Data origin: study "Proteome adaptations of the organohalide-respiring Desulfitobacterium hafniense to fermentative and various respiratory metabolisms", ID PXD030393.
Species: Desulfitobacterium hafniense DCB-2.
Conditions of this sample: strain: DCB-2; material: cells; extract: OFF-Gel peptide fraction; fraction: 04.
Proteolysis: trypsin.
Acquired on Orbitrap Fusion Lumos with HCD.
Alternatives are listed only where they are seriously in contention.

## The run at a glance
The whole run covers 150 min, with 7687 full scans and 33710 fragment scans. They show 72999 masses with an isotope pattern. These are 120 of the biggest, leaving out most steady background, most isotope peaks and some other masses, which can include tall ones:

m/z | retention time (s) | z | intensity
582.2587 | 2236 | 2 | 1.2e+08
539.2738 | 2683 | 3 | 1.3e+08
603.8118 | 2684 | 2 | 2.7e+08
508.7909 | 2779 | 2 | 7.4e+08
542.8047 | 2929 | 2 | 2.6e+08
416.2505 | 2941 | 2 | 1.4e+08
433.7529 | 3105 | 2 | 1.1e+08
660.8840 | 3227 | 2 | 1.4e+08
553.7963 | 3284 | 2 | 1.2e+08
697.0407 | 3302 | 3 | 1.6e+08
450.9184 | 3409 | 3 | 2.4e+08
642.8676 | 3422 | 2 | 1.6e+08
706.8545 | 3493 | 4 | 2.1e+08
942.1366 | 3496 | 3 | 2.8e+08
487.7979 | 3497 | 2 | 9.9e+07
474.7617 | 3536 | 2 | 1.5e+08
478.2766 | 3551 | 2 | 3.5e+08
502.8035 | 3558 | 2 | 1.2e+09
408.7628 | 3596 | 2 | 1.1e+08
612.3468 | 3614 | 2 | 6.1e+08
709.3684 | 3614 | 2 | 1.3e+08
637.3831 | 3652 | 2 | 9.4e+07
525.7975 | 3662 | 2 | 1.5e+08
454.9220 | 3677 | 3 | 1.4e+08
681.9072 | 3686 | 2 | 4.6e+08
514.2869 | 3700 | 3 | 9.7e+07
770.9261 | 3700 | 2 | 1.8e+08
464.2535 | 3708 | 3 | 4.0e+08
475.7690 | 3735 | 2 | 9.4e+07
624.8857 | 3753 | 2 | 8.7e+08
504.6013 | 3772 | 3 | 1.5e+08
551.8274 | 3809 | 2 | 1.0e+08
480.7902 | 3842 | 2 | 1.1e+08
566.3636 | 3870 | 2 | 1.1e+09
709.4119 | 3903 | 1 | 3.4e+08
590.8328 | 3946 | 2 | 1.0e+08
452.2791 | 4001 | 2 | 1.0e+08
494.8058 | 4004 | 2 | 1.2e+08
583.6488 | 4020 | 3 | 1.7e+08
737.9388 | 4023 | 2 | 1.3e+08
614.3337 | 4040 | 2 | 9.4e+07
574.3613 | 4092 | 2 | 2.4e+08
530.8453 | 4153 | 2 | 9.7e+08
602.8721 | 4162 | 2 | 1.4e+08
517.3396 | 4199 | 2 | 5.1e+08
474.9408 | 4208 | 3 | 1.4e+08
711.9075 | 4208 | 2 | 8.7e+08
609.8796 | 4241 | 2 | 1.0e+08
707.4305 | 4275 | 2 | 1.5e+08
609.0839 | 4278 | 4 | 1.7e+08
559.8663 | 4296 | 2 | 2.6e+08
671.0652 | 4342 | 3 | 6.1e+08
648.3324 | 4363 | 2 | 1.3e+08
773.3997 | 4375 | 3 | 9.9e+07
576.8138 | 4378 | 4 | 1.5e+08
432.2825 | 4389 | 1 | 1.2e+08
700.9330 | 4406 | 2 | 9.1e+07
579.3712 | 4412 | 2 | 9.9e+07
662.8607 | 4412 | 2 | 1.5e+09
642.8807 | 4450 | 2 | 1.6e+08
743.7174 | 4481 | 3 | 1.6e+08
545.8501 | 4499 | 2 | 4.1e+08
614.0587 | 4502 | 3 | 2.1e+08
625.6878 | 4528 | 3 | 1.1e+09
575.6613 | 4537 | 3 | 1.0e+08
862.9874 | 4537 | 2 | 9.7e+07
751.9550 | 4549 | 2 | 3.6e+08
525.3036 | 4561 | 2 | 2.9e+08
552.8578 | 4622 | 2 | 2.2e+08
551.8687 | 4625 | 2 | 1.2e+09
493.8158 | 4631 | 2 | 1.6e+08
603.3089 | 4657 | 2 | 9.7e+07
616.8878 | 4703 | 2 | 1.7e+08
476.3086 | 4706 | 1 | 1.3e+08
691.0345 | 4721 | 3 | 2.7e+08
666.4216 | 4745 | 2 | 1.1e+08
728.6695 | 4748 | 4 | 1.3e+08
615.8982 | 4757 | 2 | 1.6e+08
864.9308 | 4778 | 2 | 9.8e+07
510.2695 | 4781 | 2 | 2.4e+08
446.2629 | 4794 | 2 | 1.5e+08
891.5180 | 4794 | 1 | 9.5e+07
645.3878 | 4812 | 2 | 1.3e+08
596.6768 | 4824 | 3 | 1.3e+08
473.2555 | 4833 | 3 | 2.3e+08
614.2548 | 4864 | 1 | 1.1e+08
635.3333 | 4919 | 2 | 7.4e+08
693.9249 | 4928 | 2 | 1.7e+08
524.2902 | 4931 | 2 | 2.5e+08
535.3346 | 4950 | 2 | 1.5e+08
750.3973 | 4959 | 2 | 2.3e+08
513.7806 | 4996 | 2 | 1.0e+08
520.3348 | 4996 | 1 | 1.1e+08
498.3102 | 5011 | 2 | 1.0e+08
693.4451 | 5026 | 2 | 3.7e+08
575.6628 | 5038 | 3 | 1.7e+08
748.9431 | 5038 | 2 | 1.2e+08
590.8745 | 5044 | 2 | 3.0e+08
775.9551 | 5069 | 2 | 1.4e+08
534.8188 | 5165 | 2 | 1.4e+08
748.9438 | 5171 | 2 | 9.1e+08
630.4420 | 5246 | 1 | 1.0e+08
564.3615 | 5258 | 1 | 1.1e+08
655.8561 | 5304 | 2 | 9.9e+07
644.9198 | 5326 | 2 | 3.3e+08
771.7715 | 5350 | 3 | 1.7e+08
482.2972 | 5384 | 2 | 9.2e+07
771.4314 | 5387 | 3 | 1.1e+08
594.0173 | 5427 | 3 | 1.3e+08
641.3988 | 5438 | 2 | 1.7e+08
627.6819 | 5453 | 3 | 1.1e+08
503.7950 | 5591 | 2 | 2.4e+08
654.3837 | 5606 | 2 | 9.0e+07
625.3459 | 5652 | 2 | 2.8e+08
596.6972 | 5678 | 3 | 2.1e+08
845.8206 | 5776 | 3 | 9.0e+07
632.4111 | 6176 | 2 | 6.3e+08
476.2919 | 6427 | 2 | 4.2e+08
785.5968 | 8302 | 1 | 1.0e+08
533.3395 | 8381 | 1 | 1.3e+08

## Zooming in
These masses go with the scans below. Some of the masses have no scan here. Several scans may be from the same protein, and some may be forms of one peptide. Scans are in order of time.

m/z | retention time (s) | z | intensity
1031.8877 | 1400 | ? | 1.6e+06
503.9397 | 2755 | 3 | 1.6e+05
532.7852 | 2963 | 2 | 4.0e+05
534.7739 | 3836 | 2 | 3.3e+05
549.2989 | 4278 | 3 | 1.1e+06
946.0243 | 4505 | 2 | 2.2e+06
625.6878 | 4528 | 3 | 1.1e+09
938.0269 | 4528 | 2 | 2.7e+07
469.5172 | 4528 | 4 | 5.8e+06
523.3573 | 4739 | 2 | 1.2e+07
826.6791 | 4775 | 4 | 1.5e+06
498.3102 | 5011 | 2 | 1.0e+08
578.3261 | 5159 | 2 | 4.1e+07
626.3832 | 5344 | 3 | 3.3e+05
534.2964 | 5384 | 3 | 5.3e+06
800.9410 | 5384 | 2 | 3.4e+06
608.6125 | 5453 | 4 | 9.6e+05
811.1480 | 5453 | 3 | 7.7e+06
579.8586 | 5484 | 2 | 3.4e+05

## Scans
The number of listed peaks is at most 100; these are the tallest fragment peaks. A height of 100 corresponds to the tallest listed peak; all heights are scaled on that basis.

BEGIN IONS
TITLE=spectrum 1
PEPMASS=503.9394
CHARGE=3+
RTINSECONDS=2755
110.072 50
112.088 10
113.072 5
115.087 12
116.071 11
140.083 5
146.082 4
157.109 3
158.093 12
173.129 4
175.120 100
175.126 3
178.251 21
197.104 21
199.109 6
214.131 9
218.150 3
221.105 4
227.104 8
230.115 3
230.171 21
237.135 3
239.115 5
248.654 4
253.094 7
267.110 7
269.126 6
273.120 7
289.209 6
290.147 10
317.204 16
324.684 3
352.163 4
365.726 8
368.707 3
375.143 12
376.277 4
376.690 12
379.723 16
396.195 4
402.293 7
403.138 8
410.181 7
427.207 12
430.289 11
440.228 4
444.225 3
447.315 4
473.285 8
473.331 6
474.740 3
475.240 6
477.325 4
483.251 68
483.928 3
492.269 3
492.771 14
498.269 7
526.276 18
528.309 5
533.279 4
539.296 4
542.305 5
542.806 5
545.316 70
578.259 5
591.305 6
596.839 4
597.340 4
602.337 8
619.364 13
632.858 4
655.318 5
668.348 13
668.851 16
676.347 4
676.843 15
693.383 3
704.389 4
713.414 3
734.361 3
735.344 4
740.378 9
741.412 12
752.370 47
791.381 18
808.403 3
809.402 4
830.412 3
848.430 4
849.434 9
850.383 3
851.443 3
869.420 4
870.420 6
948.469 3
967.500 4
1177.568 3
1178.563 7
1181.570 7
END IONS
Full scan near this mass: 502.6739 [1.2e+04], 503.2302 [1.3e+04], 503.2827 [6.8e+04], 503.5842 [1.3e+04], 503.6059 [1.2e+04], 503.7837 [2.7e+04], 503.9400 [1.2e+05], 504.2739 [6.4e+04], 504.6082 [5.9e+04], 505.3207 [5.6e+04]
Leading candidate: [TMT6plex]-SIDGRPEVHDR, probability 0.99
What each peak is:
* 175.120 = y(1)
* 290.147 = y(2)
* 427.207 = y(3)
* 526.276 = y(4)
* 655.318 = y(5)
* 752.370 = y(6)
* 376.690 = y(6)^2
* 483.251 = y(8)^2
* 317.204 = b(1)
* 430.289 = b(2)
* 545.316 = b(3)
* 602.337 = b(4)
* 379.723 = b(5)^2
* 492.771 = b(7)^2
* 542.305 = b(8)^2
* 668.348 = b(10)^2
* 157.109 = y(1)-H2O
* 158.093 = y(1)-NH3
* 273.120 = y(2)-NH3
* 410.181 = y(3)-NH3
* 734.361 = y(6)-H2O
* 735.344 = y(6)-NH3
* 948.469 = y(8)-NH3
* 474.740 = y(8)-NH3^2
* 741.412 = b(5)-NH3
* 967.500 = b(7)-NH3
* 289.209 = a(1)
* 402.293 = a(2)
* 498.269 = p-NH3^3
* 199.109 = int PE-CO
* 214.131 = int GR
* 227.104 = int PE
* 237.135 = int VH
* 253.094 = int HD
* 352.163 = int VHD
* 440.228 = int GRPE
* 578.259 = int PEVHD
* 110.072 = imm H
* 112.088 = imm R-NH3
* 230.171 = tag ion
* 542.806 = b(8)^2 13C
* 668.851 = b(10)^2 13C

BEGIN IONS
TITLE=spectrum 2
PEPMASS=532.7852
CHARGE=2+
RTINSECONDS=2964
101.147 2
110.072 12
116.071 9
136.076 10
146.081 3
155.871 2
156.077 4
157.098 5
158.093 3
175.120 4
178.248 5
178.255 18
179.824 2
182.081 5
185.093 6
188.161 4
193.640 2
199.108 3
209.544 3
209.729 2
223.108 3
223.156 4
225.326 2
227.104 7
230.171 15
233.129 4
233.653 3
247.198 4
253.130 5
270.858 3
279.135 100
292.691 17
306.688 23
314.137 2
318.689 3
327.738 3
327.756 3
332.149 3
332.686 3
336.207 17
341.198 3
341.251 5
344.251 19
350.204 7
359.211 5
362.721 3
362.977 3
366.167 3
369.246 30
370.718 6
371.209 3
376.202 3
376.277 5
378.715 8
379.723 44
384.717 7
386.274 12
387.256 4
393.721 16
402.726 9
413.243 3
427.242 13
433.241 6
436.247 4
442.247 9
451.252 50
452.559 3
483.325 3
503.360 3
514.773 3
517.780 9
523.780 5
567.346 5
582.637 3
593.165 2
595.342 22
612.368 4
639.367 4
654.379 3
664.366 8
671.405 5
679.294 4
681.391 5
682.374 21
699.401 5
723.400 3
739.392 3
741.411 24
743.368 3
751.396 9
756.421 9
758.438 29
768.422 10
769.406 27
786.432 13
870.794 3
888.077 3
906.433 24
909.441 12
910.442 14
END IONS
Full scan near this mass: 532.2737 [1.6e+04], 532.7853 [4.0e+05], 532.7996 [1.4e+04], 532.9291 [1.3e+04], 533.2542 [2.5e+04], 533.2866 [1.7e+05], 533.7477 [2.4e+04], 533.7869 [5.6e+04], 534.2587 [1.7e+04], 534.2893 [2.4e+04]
Leading candidate: [TMT6plex]-RPESSPY, probability 0.98
What each peak is:
* 182.081 = y(1)
* 279.135 = y(2)
* 366.167 = y(3)
* 679.294 = y(6)
* 386.274 = b(1)
* 483.325 = b(2)
* 612.368 = b(3)
* 699.401 = b(4)
* 350.204 = b(4)^2
* 786.432 = b(5)
* 393.721 = b(5)^2
* 442.247 = b(6)^2
* 595.342 = b(3)-NH3
* 681.391 = b(4)-H2O
* 682.374 = b(4)-NH3
* 341.198 = b(4)-H2O^2
* 768.422 = b(5)-H2O
* 769.406 = b(5)-NH3
* 384.717 = b(5)-H2O^2
* 433.241 = b(6)-H2O^2
* 671.405 = a(4)
* 758.438 = a(5)
* 523.780 = p-H2O^2
* 314.137 = int PES
* 136.076 = imm Y
* 230.171 = tag ion

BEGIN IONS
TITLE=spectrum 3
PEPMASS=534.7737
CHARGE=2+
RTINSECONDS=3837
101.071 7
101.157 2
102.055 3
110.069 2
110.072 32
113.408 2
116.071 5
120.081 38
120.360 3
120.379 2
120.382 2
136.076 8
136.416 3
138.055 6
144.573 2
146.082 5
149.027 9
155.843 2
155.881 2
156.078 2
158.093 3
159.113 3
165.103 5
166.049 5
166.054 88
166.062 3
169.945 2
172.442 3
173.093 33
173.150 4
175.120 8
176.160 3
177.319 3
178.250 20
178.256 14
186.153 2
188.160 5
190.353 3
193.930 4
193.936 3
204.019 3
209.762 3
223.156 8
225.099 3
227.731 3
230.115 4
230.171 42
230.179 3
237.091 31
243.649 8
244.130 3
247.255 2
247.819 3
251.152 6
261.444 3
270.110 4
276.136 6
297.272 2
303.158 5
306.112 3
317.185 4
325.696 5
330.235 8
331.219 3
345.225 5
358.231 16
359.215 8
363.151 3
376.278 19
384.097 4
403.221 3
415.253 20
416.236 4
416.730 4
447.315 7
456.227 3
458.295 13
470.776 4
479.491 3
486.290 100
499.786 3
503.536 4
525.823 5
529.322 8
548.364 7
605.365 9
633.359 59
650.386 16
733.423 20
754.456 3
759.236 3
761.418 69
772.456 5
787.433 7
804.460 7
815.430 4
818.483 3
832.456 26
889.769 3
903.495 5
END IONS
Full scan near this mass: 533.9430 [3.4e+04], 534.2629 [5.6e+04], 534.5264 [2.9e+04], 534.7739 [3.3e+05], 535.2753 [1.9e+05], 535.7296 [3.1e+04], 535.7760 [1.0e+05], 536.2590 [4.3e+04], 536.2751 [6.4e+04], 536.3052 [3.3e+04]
Leading candidate: [TMT6plex]-QGAFQAAM[Oxidation], probability 0.99
What each peak is:
* 166.054 = y(1)
* 237.091 = y(2)
* 358.231 = b(1)
* 415.253 = b(2)
* 486.290 = b(3)
* 633.359 = b(4)
* 761.418 = b(5)
* 832.456 = b(6)
* 903.495 = b(7)
* 102.055 = y(1)-CH4SO
* 173.093 = y(2)-CH4SO
* 244.130 = y(3)-CH4SO
* 815.430 = b(6)-NH3
* 330.235 = a(1)
* 458.295 = a(3)
* 605.365 = a(4)
* 733.423 = a(5)
* 804.460 = a(6)
* 276.136 = int FQ
* 101.071 = imm Q
* 120.081 = imm F
* 230.171 = tag ion

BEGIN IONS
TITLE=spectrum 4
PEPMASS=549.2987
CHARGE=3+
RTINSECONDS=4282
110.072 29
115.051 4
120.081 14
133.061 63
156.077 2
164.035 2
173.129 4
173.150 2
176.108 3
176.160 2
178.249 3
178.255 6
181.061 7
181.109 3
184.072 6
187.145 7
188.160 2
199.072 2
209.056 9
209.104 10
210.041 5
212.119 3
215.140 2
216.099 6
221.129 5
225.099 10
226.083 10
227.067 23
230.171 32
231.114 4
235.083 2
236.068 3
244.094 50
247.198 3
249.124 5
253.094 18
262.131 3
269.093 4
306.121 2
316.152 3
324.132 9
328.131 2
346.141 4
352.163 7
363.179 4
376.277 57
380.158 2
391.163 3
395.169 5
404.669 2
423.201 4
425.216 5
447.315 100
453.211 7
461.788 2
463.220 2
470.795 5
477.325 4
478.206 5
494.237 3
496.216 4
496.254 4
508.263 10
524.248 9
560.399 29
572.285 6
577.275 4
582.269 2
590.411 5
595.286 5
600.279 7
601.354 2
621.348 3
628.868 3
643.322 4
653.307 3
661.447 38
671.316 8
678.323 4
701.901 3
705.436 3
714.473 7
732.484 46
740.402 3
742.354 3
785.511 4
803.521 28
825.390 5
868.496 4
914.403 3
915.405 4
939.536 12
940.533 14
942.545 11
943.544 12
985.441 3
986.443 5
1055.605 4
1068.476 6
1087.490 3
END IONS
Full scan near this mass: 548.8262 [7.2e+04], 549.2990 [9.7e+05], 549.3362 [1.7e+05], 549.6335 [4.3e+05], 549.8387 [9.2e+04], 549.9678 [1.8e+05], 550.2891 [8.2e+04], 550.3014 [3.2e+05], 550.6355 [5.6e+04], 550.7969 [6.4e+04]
Leading candidate: DQFTVDHAATIAK[TMT6plex], probability 0.99
What each peak is:
* 376.277 = y(1)
* 447.315 = y(2)
* 560.399 = y(3)
* 661.447 = y(4)
* 732.484 = y(5)
* 803.521 = y(6)
* 470.795 = y(7)^2
* 1055.605 = y(8)
* 701.901 = y(11)^2
* 244.094 = b(2)
* 391.163 = b(3)
* 914.403 = b(8)
* 985.441 = b(9)
* 714.473 = y(5)-H2O
* 785.511 = y(6)-H2O
* 461.788 = y(7)-H2O^2
* 226.083 = b(2)-H2O
* 227.067 = b(2)-NH3
* 1068.476 = b(10)-H2O
* 216.099 = a(2)
* 181.109 = int HA-CO
* 187.145 = int TI-CO
* 209.104 = int HA
* 215.140 = int TI
* 221.129 = int FT-CO
* 225.099 = int DH-CO
* 231.114 = int FT-H2O
* 249.124 = int FT
* 253.094 = int DH
* 316.152 = int TVD
* 324.132 = int DHA
* 352.163 = int VDH
* 395.169 = int DHAA
* 423.201 = int VDHA
* 453.211 = int TVDH
* 463.220 = int FTVD
* 110.072 = imm H
* 120.081 = imm F
* 230.171 = tag ion
* 915.405 = b(8) 13C

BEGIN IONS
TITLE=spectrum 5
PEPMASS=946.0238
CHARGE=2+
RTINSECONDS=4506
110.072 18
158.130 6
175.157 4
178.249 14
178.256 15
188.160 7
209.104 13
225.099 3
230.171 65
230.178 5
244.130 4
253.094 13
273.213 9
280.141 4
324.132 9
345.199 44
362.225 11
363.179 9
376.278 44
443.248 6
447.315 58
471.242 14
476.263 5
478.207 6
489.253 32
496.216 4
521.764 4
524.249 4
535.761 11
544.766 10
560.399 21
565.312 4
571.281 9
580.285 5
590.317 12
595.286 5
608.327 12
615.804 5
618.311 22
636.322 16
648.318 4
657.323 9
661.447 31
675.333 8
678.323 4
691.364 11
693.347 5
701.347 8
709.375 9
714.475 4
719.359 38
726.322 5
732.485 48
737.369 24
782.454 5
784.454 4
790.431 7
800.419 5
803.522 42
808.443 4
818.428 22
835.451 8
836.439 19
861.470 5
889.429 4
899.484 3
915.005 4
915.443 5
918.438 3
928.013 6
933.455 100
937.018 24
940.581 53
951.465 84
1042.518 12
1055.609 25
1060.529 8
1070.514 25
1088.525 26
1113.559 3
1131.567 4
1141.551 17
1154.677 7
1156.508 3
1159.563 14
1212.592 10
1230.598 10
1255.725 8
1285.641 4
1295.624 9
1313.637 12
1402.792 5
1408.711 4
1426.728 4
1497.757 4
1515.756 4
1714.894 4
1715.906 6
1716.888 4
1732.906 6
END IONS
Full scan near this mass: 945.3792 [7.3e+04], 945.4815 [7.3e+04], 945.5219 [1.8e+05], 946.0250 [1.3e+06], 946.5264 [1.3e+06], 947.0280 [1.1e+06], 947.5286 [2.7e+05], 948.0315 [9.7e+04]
Leading candidate: no reliable match

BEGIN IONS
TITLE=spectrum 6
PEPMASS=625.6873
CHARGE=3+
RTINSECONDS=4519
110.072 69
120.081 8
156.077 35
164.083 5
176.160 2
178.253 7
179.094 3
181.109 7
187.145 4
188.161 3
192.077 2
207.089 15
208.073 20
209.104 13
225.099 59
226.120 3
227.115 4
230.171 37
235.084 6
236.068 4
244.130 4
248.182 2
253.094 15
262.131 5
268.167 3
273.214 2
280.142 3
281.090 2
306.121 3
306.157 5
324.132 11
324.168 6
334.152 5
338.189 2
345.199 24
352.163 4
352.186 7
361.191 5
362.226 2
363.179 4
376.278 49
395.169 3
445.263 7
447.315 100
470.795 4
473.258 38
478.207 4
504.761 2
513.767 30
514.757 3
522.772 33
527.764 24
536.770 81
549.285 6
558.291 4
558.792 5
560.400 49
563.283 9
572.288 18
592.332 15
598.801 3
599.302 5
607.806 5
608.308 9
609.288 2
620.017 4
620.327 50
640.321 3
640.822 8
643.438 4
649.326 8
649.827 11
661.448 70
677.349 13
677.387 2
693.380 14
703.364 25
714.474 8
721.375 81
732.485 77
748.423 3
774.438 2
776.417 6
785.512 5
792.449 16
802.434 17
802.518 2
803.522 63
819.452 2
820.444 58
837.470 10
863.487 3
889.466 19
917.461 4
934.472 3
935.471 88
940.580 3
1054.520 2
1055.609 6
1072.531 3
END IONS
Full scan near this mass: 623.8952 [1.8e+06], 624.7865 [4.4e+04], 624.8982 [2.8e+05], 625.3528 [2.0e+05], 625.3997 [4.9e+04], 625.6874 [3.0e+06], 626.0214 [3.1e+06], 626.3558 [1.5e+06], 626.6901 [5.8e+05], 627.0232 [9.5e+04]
Against scan 4, this peptide measures about 229.17 Da heavier. Shared peaks include that scan's y(1), y(2), y(3), y(4), y(5), y(6), y(7)^2 and y(8). Shifted by that mass: scan 4's b(2) to 473.258, b(3) to 620.327.
Leading candidate: [TMT6plex]-DQFTVDHAATIAK[TMT6plex], probability 0.99
What each peak is:
* 376.278 = y(1)
* 447.315 = y(2)
* 560.400 = y(3)
* 661.448 = y(4)
* 732.485 = y(5)
* 803.522 = y(6)
* 940.580 = y(7)
* 470.795 = y(7)^2
* 1055.609 = y(8)
* 345.199 = b(1)
* 473.258 = b(2)
* 620.327 = b(3)
* 721.375 = b(4)
* 820.444 = b(5)
* 935.471 = b(6)
* 1072.531 = b(7)
* 536.770 = b(7)^2
* 572.288 = b(8)^2
* 607.806 = b(9)^2
* 643.438 = y(4)-H2O
* 714.474 = y(5)-H2O
* 785.512 = y(6)-H2O
* 703.364 = b(4)-H2O
* 802.434 = b(5)-H2O
* 917.461 = b(6)-H2O
* 1054.520 = b(7)-H2O
* 527.764 = b(7)-H2O^2
* 563.283 = b(8)-H2O^2
* 598.801 = b(9)-H2O^2
* 649.326 = b(10)-H2O^2
* 445.263 = a(2)
* 592.332 = a(3)
* 693.380 = a(4)
* 792.449 = a(5)
* 620.017 = p-NH3^3
* 181.109 = int HA-CO
* 209.104 = int HA
* 225.099 = int DH-CO
* 226.120 = int AAT-H2O
* 244.130 = int AAT
* 253.094 = int DH
* 280.142 = int HAA
* 324.132 = int DHA
* 352.163 = int VDH
* 395.169 = int DHAA
* 110.072 = imm H
* 120.081 = imm F
* 230.171 = tag ion
* 599.302 = b(9)-H2O^2 13C
* 649.827 = b(10)-H2O^2 13C

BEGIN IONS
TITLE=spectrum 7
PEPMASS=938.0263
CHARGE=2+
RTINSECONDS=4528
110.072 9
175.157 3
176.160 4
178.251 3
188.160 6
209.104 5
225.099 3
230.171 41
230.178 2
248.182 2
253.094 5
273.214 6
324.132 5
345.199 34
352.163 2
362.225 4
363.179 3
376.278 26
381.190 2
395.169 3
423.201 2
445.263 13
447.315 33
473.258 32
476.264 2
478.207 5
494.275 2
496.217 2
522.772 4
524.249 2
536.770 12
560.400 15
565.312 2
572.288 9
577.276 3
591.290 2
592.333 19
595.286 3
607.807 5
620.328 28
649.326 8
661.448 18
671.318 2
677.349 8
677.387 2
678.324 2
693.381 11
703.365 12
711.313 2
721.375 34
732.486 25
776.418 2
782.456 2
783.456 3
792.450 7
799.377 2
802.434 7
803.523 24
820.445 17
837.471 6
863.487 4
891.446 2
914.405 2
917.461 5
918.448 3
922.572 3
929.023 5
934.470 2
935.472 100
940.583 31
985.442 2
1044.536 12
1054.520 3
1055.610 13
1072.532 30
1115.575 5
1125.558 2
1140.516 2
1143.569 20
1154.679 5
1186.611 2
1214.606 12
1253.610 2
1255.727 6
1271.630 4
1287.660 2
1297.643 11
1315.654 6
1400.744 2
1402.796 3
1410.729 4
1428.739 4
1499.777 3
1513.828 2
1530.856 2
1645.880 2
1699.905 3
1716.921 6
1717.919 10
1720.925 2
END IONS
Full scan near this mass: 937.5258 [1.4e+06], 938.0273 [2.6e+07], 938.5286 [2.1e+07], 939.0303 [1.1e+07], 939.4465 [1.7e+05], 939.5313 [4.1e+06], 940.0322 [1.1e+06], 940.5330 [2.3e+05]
The same neutral mass as scan 6, at another charge and at about the same time. Recurring here: that scan's y(1), y(2), y(3), y(4), y(5), y(6), y(7) and y(8).
Leading candidate: [TMT6plex]-DQFTVDHAATIAK[TMT6plex], probability 0.99
What each peak is:
* 376.278 = y(1)
* 447.315 = y(2)
* 560.400 = y(3)
* 661.448 = y(4)
* 732.486 = y(5)
* 803.523 = y(6)
* 940.583 = y(7)
* 1055.610 = y(8)
* 1154.679 = y(9)
* 1255.727 = y(10)
* 1402.796 = y(11)
* 1530.856 = y(12)
* 345.199 = b(1)
* 473.258 = b(2)
* 620.328 = b(3)
* 721.375 = b(4)
* 820.445 = b(5)
* 935.472 = b(6)
* 1072.532 = b(7)
* 536.770 = b(7)^2
* 1143.569 = b(8)
* 572.288 = b(8)^2
* 1214.606 = b(9)
* 607.807 = b(9)^2
* 1315.654 = b(10)
* 1428.739 = b(11)
* 1499.777 = b(12)
* 922.572 = y(7)-H2O
* 1513.828 = y(12)-NH3
* 703.365 = b(4)-H2O
* 802.434 = b(5)-H2O
* 917.461 = b(6)-H2O
* 918.448 = b(6)-NH3
* 1054.520 = b(7)-H2O
* 1125.558 = b(8)-H2O
* 1297.643 = b(10)-H2O
* 649.326 = b(10)-H2O^2
* 1410.729 = b(11)-H2O
* 445.263 = a(2)
* 592.333 = a(3)
* 693.381 = a(4)
* 792.450 = a(5)
* 1044.536 = a(7)
* 1115.575 = a(8)
* 1186.611 = a(9)
* 1287.660 = a(10)
* 1400.744 = a(11)
* 929.023 = p-H2O^2
* 209.104 = int HA
* 225.099 = int DH-CO
* 253.094 = int DH
* 324.132 = int DHA
* 352.163 = int VDH
* 381.190 = int HAAT
* 395.169 = int DHAA
* 423.201 = int VDHA
* 110.072 = imm H
* 230.171 = tag ion

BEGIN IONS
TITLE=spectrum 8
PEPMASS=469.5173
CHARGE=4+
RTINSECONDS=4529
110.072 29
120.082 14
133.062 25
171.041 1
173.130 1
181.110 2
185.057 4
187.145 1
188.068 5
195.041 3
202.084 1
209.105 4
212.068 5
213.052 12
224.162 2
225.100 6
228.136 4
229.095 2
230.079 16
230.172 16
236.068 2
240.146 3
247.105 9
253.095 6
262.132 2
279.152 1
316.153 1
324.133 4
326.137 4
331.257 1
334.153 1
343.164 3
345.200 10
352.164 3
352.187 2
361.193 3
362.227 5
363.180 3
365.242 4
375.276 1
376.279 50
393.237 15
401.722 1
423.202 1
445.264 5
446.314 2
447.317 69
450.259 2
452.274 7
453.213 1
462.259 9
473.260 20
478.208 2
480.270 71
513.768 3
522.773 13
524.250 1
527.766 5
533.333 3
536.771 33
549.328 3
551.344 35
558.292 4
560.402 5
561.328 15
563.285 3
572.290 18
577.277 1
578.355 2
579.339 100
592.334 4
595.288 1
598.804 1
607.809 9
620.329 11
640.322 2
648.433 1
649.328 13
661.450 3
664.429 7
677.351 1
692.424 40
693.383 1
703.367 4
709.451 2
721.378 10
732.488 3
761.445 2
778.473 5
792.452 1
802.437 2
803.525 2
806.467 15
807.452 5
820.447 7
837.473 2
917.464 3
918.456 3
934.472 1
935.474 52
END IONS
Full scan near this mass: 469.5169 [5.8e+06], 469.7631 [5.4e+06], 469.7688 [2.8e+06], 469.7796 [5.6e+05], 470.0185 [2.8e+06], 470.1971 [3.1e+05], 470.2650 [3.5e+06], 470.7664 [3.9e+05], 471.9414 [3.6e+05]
The same neutral mass as scan 6, in a different charge state and at about the same time. Shared peaks include scan 6's b(8)^2, b(9)^2, y(1), y(2), y(3), y(4), y(5) and y(6).
Leading candidate: [TMT6plex]-DQFTVDHAATIAK[TMT6plex], probability 0.99
What each peak is:
* 376.279 = y(1)
* 447.317 = y(2)
* 224.162 = y(2)^2
* 560.402 = y(3)
* 661.450 = y(4)
* 732.488 = y(5)
* 803.525 = y(6)
* 345.200 = b(1)
* 473.260 = b(2)
* 620.329 = b(3)
* 721.378 = b(4)
* 820.447 = b(5)
* 935.474 = b(6)
* 536.771 = b(7)^2
* 572.290 = b(8)^2
* 607.809 = b(9)^2
* 703.367 = b(4)-H2O
* 802.437 = b(5)-H2O
* 917.464 = b(6)-H2O
* 918.456 = b(6)-NH3
* 527.766 = b(7)-H2O^2
* 563.285 = b(8)-H2O^2
* 598.804 = b(9)-H2O^2
* 649.328 = b(10)-H2O^2
* 445.264 = a(2)
* 592.334 = a(3)
* 693.383 = a(4)
* 792.452 = a(5)
* 181.110 = int HA-CO
* 209.105 = int HA
* 225.100 = int DH-CO
* 253.095 = int DH
* 316.153 = int TVD
* 324.133 = int DHA
* 352.164 = int VDH
* 423.202 = int VDHA
* 453.213 = int TVDH
* 110.072 = imm H
* 120.082 = imm F
* 230.172 = tag ion

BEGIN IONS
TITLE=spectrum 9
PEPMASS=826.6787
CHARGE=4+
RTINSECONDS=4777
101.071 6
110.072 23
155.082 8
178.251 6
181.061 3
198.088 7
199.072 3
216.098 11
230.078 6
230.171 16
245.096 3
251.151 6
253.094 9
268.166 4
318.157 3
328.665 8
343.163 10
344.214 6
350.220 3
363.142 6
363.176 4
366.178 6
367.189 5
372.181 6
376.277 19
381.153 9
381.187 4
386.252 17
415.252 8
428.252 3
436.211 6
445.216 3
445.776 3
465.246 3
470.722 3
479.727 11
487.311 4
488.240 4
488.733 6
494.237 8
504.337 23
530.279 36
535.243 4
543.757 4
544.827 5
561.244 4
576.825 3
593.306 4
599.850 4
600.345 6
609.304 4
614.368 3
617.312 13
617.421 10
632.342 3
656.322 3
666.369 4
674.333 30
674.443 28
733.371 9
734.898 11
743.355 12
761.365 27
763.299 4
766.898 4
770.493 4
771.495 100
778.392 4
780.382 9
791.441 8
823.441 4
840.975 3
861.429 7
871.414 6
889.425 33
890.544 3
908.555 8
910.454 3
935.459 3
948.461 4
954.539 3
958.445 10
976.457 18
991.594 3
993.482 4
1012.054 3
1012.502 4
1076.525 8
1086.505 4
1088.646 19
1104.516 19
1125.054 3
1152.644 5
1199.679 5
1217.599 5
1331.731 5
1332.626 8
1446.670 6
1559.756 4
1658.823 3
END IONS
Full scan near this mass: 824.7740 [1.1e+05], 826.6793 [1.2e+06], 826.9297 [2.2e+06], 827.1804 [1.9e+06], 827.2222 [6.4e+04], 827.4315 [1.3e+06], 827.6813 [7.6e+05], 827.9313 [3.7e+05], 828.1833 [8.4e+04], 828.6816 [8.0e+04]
Leading candidate: [TMT6plex]-NADSGSQSQLDNLVLHDQPM[Oxidation]HPGIQK[TMT6plex], probability 0.99
What each peak is:
* 376.277 = y(1)
* 504.337 = y(2)
* 617.421 = y(3)
* 674.443 = y(4)
* 771.495 = y(5)
* 386.252 = y(5)^2
* 908.555 = y(6)
* 1152.644 = y(8)
* 576.825 = y(8)^2
* 766.898 = y(11)^2
* 823.441 = y(12)^2
* 344.214 = b(1)
* 415.252 = b(2)
* 530.279 = b(3)
* 617.312 = b(4)
* 674.333 = b(5)
* 761.365 = b(6)
* 889.425 = b(7)
* 976.457 = b(8)
* 1104.516 = b(9)
* 1217.599 = b(10)
* 1332.626 = b(11)
* 1446.670 = b(12)
* 1559.756 = b(13)
* 1658.823 = b(14)
* 1012.502 = b(17)^2
* 1076.525 = b(18)^2
* 1125.054 = b(19)^2
* 487.311 = y(2)-NH3
* 991.594 = y(7)-CH4SO
* 1088.646 = y(8)-CH4SO
* 544.827 = y(8)-CH4SO^2
* 632.342 = y(9)-NH3^2
* 1331.731 = y(10)-CH4SO
* 734.898 = y(11)-CH4SO^2
* 791.441 = y(12)-CH4SO^2
* 656.322 = b(5)-H2O
* 743.355 = b(6)-H2O
* 871.414 = b(7)-H2O
* 958.445 = b(8)-H2O
* 1086.505 = b(9)-H2O
* 733.371 = a(6)
* 861.429 = a(7)
* 948.461 = a(8)
* 155.082 = int PG
* 198.088 = int SQ-H2O
* 216.098 = int SQ
* 230.078 = int DN
* 245.096 = int PM[Oxidation]
* 251.151 = int LH
* 253.094 = int HD
* 268.166 = int PGI
* 343.163 = int LDN
* 350.220 = int VLH
* 366.178 = int LHD
* 381.153 = int HDQ
* 465.246 = int VLHD
* 494.237 = int LHDQ
* 101.071 = imm Q
* 110.072 = imm H
* 230.171 = tag ion

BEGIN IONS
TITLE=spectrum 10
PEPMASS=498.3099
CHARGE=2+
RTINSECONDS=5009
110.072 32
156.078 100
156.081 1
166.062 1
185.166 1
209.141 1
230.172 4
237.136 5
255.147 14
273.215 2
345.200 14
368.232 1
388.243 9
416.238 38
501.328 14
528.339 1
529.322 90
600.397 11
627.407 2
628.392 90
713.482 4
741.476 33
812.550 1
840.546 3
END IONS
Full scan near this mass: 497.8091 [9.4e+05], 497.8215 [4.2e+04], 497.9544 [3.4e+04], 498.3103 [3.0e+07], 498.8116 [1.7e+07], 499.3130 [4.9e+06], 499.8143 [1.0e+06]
Leading candidate: [TMT6plex]-DALVLVH, probability 0.99
What each peak is:
* 156.078 = y(1)
* 255.147 = y(2)
* 368.232 = y(3)
* 345.200 = b(1)
* 416.238 = b(2)
* 529.322 = b(3)
* 628.392 = b(4)
* 741.476 = b(5)
* 840.546 = b(6)
* 237.136 = y(2)-H2O
* 388.243 = a(2)
* 501.328 = a(3)
* 600.397 = a(4)
* 713.482 = a(5)
* 812.550 = a(6)
* 110.072 = imm H
* 230.172 = tag ion

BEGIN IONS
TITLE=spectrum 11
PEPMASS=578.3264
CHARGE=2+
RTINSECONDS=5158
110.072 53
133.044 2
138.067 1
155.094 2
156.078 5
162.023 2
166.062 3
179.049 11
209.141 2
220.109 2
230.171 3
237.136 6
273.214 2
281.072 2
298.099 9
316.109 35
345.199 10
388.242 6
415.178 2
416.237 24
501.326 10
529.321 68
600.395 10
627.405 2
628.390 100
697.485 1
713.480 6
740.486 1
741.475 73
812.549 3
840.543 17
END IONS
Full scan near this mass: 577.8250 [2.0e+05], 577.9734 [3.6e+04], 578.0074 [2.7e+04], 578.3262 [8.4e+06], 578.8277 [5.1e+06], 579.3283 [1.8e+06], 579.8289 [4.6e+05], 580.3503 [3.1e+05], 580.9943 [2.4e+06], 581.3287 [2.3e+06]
Compared with scan 10, the neutral mass is about 160.03 Da heavier. The peaks in common include scan 10's b(1), b(2), b(3), b(4), b(5) and b(6). Shifted by that mass: that scan's y(1) to 316.109 (y(2) here), y(2) to 415.178 (y(3) here).
Leading candidate: [TMT6plex]-DALVLVHC[Carbamidomethyl], probability 0.99
What each peak is:
* 179.049 = y(1)
* 316.109 = y(2)
* 415.178 = y(3)
* 345.199 = b(1)
* 416.237 = b(2)
* 529.321 = b(3)
* 628.390 = b(4)
* 741.475 = b(5)
* 840.543 = b(6)
* 298.099 = y(2)-H2O
* 388.242 = a(2)
* 501.326 = a(3)
* 600.395 = a(4)
* 713.480 = a(5)
* 812.549 = a(6)
* 209.141 = int VH-CO
* 237.136 = int VH
* 110.072 = imm H
* 133.044 = imm C(cam)
* 230.171 = tag ion

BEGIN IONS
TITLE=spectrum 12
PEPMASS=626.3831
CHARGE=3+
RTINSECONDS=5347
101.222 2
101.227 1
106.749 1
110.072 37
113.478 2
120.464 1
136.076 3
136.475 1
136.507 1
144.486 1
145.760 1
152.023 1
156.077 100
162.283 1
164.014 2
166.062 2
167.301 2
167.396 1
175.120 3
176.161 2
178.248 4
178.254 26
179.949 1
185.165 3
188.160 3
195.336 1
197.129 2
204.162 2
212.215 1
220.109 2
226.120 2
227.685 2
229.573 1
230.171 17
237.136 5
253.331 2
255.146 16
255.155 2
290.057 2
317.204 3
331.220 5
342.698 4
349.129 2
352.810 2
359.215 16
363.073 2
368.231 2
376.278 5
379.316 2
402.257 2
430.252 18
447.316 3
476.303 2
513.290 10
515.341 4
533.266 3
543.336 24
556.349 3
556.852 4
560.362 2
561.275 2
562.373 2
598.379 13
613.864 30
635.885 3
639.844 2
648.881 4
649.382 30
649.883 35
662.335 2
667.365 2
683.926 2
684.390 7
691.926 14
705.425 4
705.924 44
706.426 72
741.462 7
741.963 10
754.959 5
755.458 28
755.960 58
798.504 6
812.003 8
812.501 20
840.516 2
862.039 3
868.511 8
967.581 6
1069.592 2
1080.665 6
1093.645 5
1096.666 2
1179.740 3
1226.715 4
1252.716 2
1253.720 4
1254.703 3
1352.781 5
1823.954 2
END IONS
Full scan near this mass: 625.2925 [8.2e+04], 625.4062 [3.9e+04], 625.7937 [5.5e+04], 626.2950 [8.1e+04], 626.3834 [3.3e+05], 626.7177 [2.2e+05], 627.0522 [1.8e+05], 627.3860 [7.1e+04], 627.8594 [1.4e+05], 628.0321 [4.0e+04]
Against scan 10, this peptide measures about 881.52 Da heavier. The peaks in common include scan 10's y(1), y(2) and y(3). Moved by the same mass: that scan's b(1) to 1226.715 (b(7) here).
Leading candidate: [TMT6plex]-EAIPNK[TMT6plex]DALVLVH, probability 0.99
What each peak is:
* 156.077 = y(1)
* 255.146 = y(2)
* 368.231 = y(3)
* 359.215 = b(1)
* 430.252 = b(2)
* 543.336 = b(3)
* 556.349 = b(6)^2
* 1226.715 = b(7)
* 613.864 = b(7)^2
* 649.382 = b(8)^2
* 705.924 = b(9)^2
* 755.458 = b(10)^2
* 812.003 = b(11)^2
* 237.136 = y(2)-H2O
* 331.220 = a(1)
* 402.257 = a(2)
* 515.341 = a(3)
* 684.390 = int PNK[TMT6plex]D
* 868.511 = int PNK[TMT6plex]DAL
* 110.072 = imm H
* 230.171 = tag ion
* 556.852 = b(6)^2 13C
* 649.883 = b(8)^2 13C
* 706.426 = b(9)^2 13C

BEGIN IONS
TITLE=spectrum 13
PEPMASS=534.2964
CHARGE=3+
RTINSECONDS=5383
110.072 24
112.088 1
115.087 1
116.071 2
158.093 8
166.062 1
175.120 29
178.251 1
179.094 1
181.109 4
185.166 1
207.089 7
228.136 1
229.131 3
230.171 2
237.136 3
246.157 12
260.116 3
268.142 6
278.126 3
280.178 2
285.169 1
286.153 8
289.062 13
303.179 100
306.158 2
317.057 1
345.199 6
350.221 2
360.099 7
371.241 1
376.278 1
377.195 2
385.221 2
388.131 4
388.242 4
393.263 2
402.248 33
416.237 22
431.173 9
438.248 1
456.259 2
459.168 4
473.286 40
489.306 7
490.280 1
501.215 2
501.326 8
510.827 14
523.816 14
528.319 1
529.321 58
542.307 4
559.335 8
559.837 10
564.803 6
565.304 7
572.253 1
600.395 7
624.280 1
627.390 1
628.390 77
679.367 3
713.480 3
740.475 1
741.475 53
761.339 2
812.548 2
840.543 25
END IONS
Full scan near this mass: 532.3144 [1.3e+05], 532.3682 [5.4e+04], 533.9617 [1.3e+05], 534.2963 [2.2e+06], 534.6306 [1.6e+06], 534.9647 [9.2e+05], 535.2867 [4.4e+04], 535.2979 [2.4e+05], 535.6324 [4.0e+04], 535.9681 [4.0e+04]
Relative to scan 11, the neutral mass is about 445.23 Da heavier. Recurring here: scan 11's b(1), b(2), b(3), b(4), b(5) and b(6). Shifted by that mass: that scan's y(1) to 624.280 (y(6) here), y(2) to 761.339 (y(7) here).
Leading candidate: [TMT6plex]-DALVLVHC[Trioxidation]AVGAR, probability 0.90
What each peak is:
* 175.120 = y(1)
* 246.157 = y(2)
* 303.179 = y(3)
* 402.248 = y(4)
* 473.286 = y(5)
* 624.280 = y(6)
* 761.339 = y(7)
* 345.199 = b(1)
* 416.237 = b(2)
* 529.321 = b(3)
* 628.390 = b(4)
* 741.475 = b(5)
* 840.543 = b(6)
* 489.306 = b(7)^2
* 564.803 = b(8)^2
* 158.093 = y(1)-NH3
* 229.131 = y(2)-NH3
* 285.169 = y(3)-H2O
* 286.153 = y(3)-NH3
* 385.221 = y(4)-NH3
* 456.259 = y(5)-NH3
* 388.242 = a(2)
* 501.326 = a(3)
* 600.395 = a(4)
* 713.480 = a(5)
* 812.548 = a(6)
* 228.136 = int AVG
* 237.136 = int VH
* 289.062 = int HC[Trioxidation]
* 350.221 = int LVH
* 360.099 = int HC[Trioxidation]A
* 388.131 = int VHC[Trioxidation]
* 459.168 = int VHC[Trioxidation]A
* 501.215 = int LVHC[Trioxidation]
* 110.072 = imm H
* 112.088 = imm R-NH3
* 230.171 = tag ion
* 565.304 = b(8)^2 13C

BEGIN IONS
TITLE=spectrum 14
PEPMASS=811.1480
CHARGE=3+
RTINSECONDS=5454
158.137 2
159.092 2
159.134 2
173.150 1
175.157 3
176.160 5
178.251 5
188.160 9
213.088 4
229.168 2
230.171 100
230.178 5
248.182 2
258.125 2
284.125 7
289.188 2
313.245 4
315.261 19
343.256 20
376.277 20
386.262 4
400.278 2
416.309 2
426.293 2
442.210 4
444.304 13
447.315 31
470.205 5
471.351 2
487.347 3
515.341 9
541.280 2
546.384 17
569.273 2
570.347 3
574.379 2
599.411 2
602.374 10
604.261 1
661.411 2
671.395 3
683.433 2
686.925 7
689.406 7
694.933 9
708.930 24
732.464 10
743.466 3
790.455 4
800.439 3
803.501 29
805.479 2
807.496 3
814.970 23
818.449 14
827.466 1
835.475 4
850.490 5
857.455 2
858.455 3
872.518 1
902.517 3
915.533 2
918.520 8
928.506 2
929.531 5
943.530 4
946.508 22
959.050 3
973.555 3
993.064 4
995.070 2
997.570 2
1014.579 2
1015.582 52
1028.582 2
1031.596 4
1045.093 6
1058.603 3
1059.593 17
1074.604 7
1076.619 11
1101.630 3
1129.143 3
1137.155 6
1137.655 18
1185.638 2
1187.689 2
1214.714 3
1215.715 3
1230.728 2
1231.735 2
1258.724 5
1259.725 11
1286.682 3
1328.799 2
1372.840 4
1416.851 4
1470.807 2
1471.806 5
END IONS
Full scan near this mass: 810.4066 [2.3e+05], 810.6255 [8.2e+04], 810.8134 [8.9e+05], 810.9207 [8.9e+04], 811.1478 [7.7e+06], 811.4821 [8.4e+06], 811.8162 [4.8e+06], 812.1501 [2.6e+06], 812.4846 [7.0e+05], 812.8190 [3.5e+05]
Leading candidate: [TMT6plex]-ITASSEQLK[TMT6plex]PDAWVAK[TMT6plex], probability 0.99
What each peak is:
* 376.277 = y(1)
* 447.315 = y(2)
* 546.384 = y(3)
* 732.464 = y(4)
* 803.501 = y(5)
* 1015.582 = y(7)
* 1372.840 = y(8)
* 686.925 = y(8)^2
* 743.466 = y(9)^2
* 807.496 = y(10)^2
* 915.533 = y(12)^2
* 959.050 = y(13)^2
* 1045.093 = y(15)^2
* 343.256 = b(1)
* 444.304 = b(2)
* 515.341 = b(3)
* 602.374 = b(4)
* 689.406 = b(5)
* 818.449 = b(6)
* 946.508 = b(7)
* 1059.593 = b(8)
* 1416.851 = b(9)
* 708.930 = b(9)^2
* 814.970 = b(11)^2
* 850.490 = b(12)^2
* 943.530 = b(13)^2
* 993.064 = b(14)^2
* 1028.582 = b(15)^2
* 997.570 = y(7)-H2O
* 426.293 = b(2)-H2O
* 671.395 = b(5)-H2O
* 800.439 = b(6)-H2O
* 928.506 = b(7)-H2O
* 315.261 = a(1)
* 416.309 = a(2)
* 487.347 = a(3)
* 574.379 = a(4)
* 661.411 = a(5)
* 790.455 = a(6)
* 918.520 = a(7)
* 1031.596 = a(8)
* 805.479 = p-NH3^3
* 213.088 = int PD
* 258.125 = int AW
* 284.125 = int PDA
* 470.205 = int PDAW
* 471.351 = int LK[TMT6plex]
* 569.273 = int PDAWV
* 570.347 = int K[TMT6plex]PD
* 599.411 = int QLK[TMT6plex]
* 683.433 = int LK[TMT6plex]PD
* 159.092 = imm W
* 230.171 = tag ion

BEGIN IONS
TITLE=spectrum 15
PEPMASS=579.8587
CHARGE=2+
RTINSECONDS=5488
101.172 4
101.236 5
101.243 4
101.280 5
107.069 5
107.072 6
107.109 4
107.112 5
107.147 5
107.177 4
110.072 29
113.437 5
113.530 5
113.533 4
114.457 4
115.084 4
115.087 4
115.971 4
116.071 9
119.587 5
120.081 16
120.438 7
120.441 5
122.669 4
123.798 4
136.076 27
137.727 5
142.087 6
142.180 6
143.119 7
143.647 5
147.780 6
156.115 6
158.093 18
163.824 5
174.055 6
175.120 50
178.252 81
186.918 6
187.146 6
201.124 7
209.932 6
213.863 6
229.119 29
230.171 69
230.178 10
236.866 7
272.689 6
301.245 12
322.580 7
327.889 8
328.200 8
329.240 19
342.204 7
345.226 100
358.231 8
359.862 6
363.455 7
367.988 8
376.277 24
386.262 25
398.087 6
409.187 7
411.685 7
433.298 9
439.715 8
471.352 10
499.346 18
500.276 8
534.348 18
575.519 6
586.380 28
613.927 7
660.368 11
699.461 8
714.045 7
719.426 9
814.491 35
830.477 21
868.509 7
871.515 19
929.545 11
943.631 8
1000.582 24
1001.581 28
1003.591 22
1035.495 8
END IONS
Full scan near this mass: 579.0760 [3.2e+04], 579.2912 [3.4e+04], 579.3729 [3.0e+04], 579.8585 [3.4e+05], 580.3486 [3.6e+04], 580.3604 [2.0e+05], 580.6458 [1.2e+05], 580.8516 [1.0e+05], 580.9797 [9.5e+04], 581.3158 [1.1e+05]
Leading candidate: [TMT6plex]-VGISLDGLR, probability 0.99
What each peak is:
* 175.120 = y(1)
* 345.226 = y(3)
* 660.368 = y(6)
* 830.477 = y(8)
* 329.240 = b(1)
* 386.262 = b(2)
* 499.346 = b(3)
* 586.380 = b(4)
* 699.461 = b(5)
* 814.491 = b(6)
* 871.515 = b(7)
* 158.093 = y(1)-NH3
* 328.200 = y(3)-NH3
* 301.245 = a(1)
* 471.352 = a(3)
* 230.171 = tag ion

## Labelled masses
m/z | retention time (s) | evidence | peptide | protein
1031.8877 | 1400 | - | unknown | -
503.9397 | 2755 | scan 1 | [TMT6plex]-SIDGRPEVHDR | Radical SAM domain protein (B8G0H7)
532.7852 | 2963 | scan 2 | [TMT6plex]-RPESSPY | Radical SAM domain protein (B8G0H7)
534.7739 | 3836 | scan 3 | [TMT6plex]-QGAFQAAM[Oxidation] | Mycofactocin maturase MftC (B8G2M0)
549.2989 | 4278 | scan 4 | DQFTVDHAATIAK[TMT6plex] | Rhodanese domain protein (B8FP40)
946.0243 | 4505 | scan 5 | unknown | -
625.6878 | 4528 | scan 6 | [TMT6plex]-DQFTVDHAATIAK[TMT6plex] | Rhodanese domain protein (B8FP40)
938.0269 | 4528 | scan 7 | [TMT6plex]-DQFTVDHAATIAK[TMT6plex] | Rhodanese domain protein (B8FP40)
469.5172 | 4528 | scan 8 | [TMT6plex]-DQFTVDHAATIAK[TMT6plex] | Rhodanese domain protein (B8FP40)
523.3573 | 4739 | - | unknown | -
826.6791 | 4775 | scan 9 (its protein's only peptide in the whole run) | [TMT6plex]-NADSGSQSQLDNLVLHDQPM[Oxidation]HPGIQK[TMT6plex] | ABC-type phosphate transport system periplasmic component-like protein (B8FZA7) (rests on one peptide)
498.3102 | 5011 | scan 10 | [TMT6plex]-DALVLVH | Rhodanese domain protein (B8FP40)
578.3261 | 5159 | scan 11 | [TMT6plex]-DALVLVHC[Carbamidomethyl] | Rhodanese domain protein (B8FP40)
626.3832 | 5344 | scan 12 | [TMT6plex]-EAIPNK[TMT6plex]DALVLVH | Rhodanese domain protein (B8FP40)
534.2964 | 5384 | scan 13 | [TMT6plex]-DALVLVHC[Trioxidation]AVGAR | Rhodanese domain protein (B8FP40)
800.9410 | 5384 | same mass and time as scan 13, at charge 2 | [TMT6plex]-DALVLVHC[Trioxidation]AVGAR | Rhodanese domain protein (B8FP40)
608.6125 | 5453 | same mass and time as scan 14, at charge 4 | [TMT6plex]-ITASSEQLK[TMT6plex]PDAWVAK[TMT6plex] | Rhodanese domain protein (B8FP40)
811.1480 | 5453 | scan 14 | [TMT6plex]-ITASSEQLK[TMT6plex]PDAWVAK[TMT6plex] | Rhodanese domain protein (B8FP40)
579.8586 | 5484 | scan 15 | [TMT6plex]-VGISLDGLR | Mycofactocin maturase MftC (B8G2M0)

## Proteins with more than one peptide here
- Scans 1 and 2: 2 peptides of Radical SAM domain protein (Dhaf_4919, B8G0H7). These scans cover residues 227-237 and 262-268 of its 476 residues.
- Scans 3 and 15: 2 peptides of Mycofactocin maturase MftC (Dhaf_3352, B8G2M0). These scans cover residues 139-147 and 157-164 of its 391 residues.
- Scans 4, 6, 7, 8, 10, 11, 12, 13 and 14: 6 peptides of Rhodanese domain protein (Dhaf_1513, B8FP40). These scans cover residues 181-196, 231-243 and 246-264 of its 298 residues.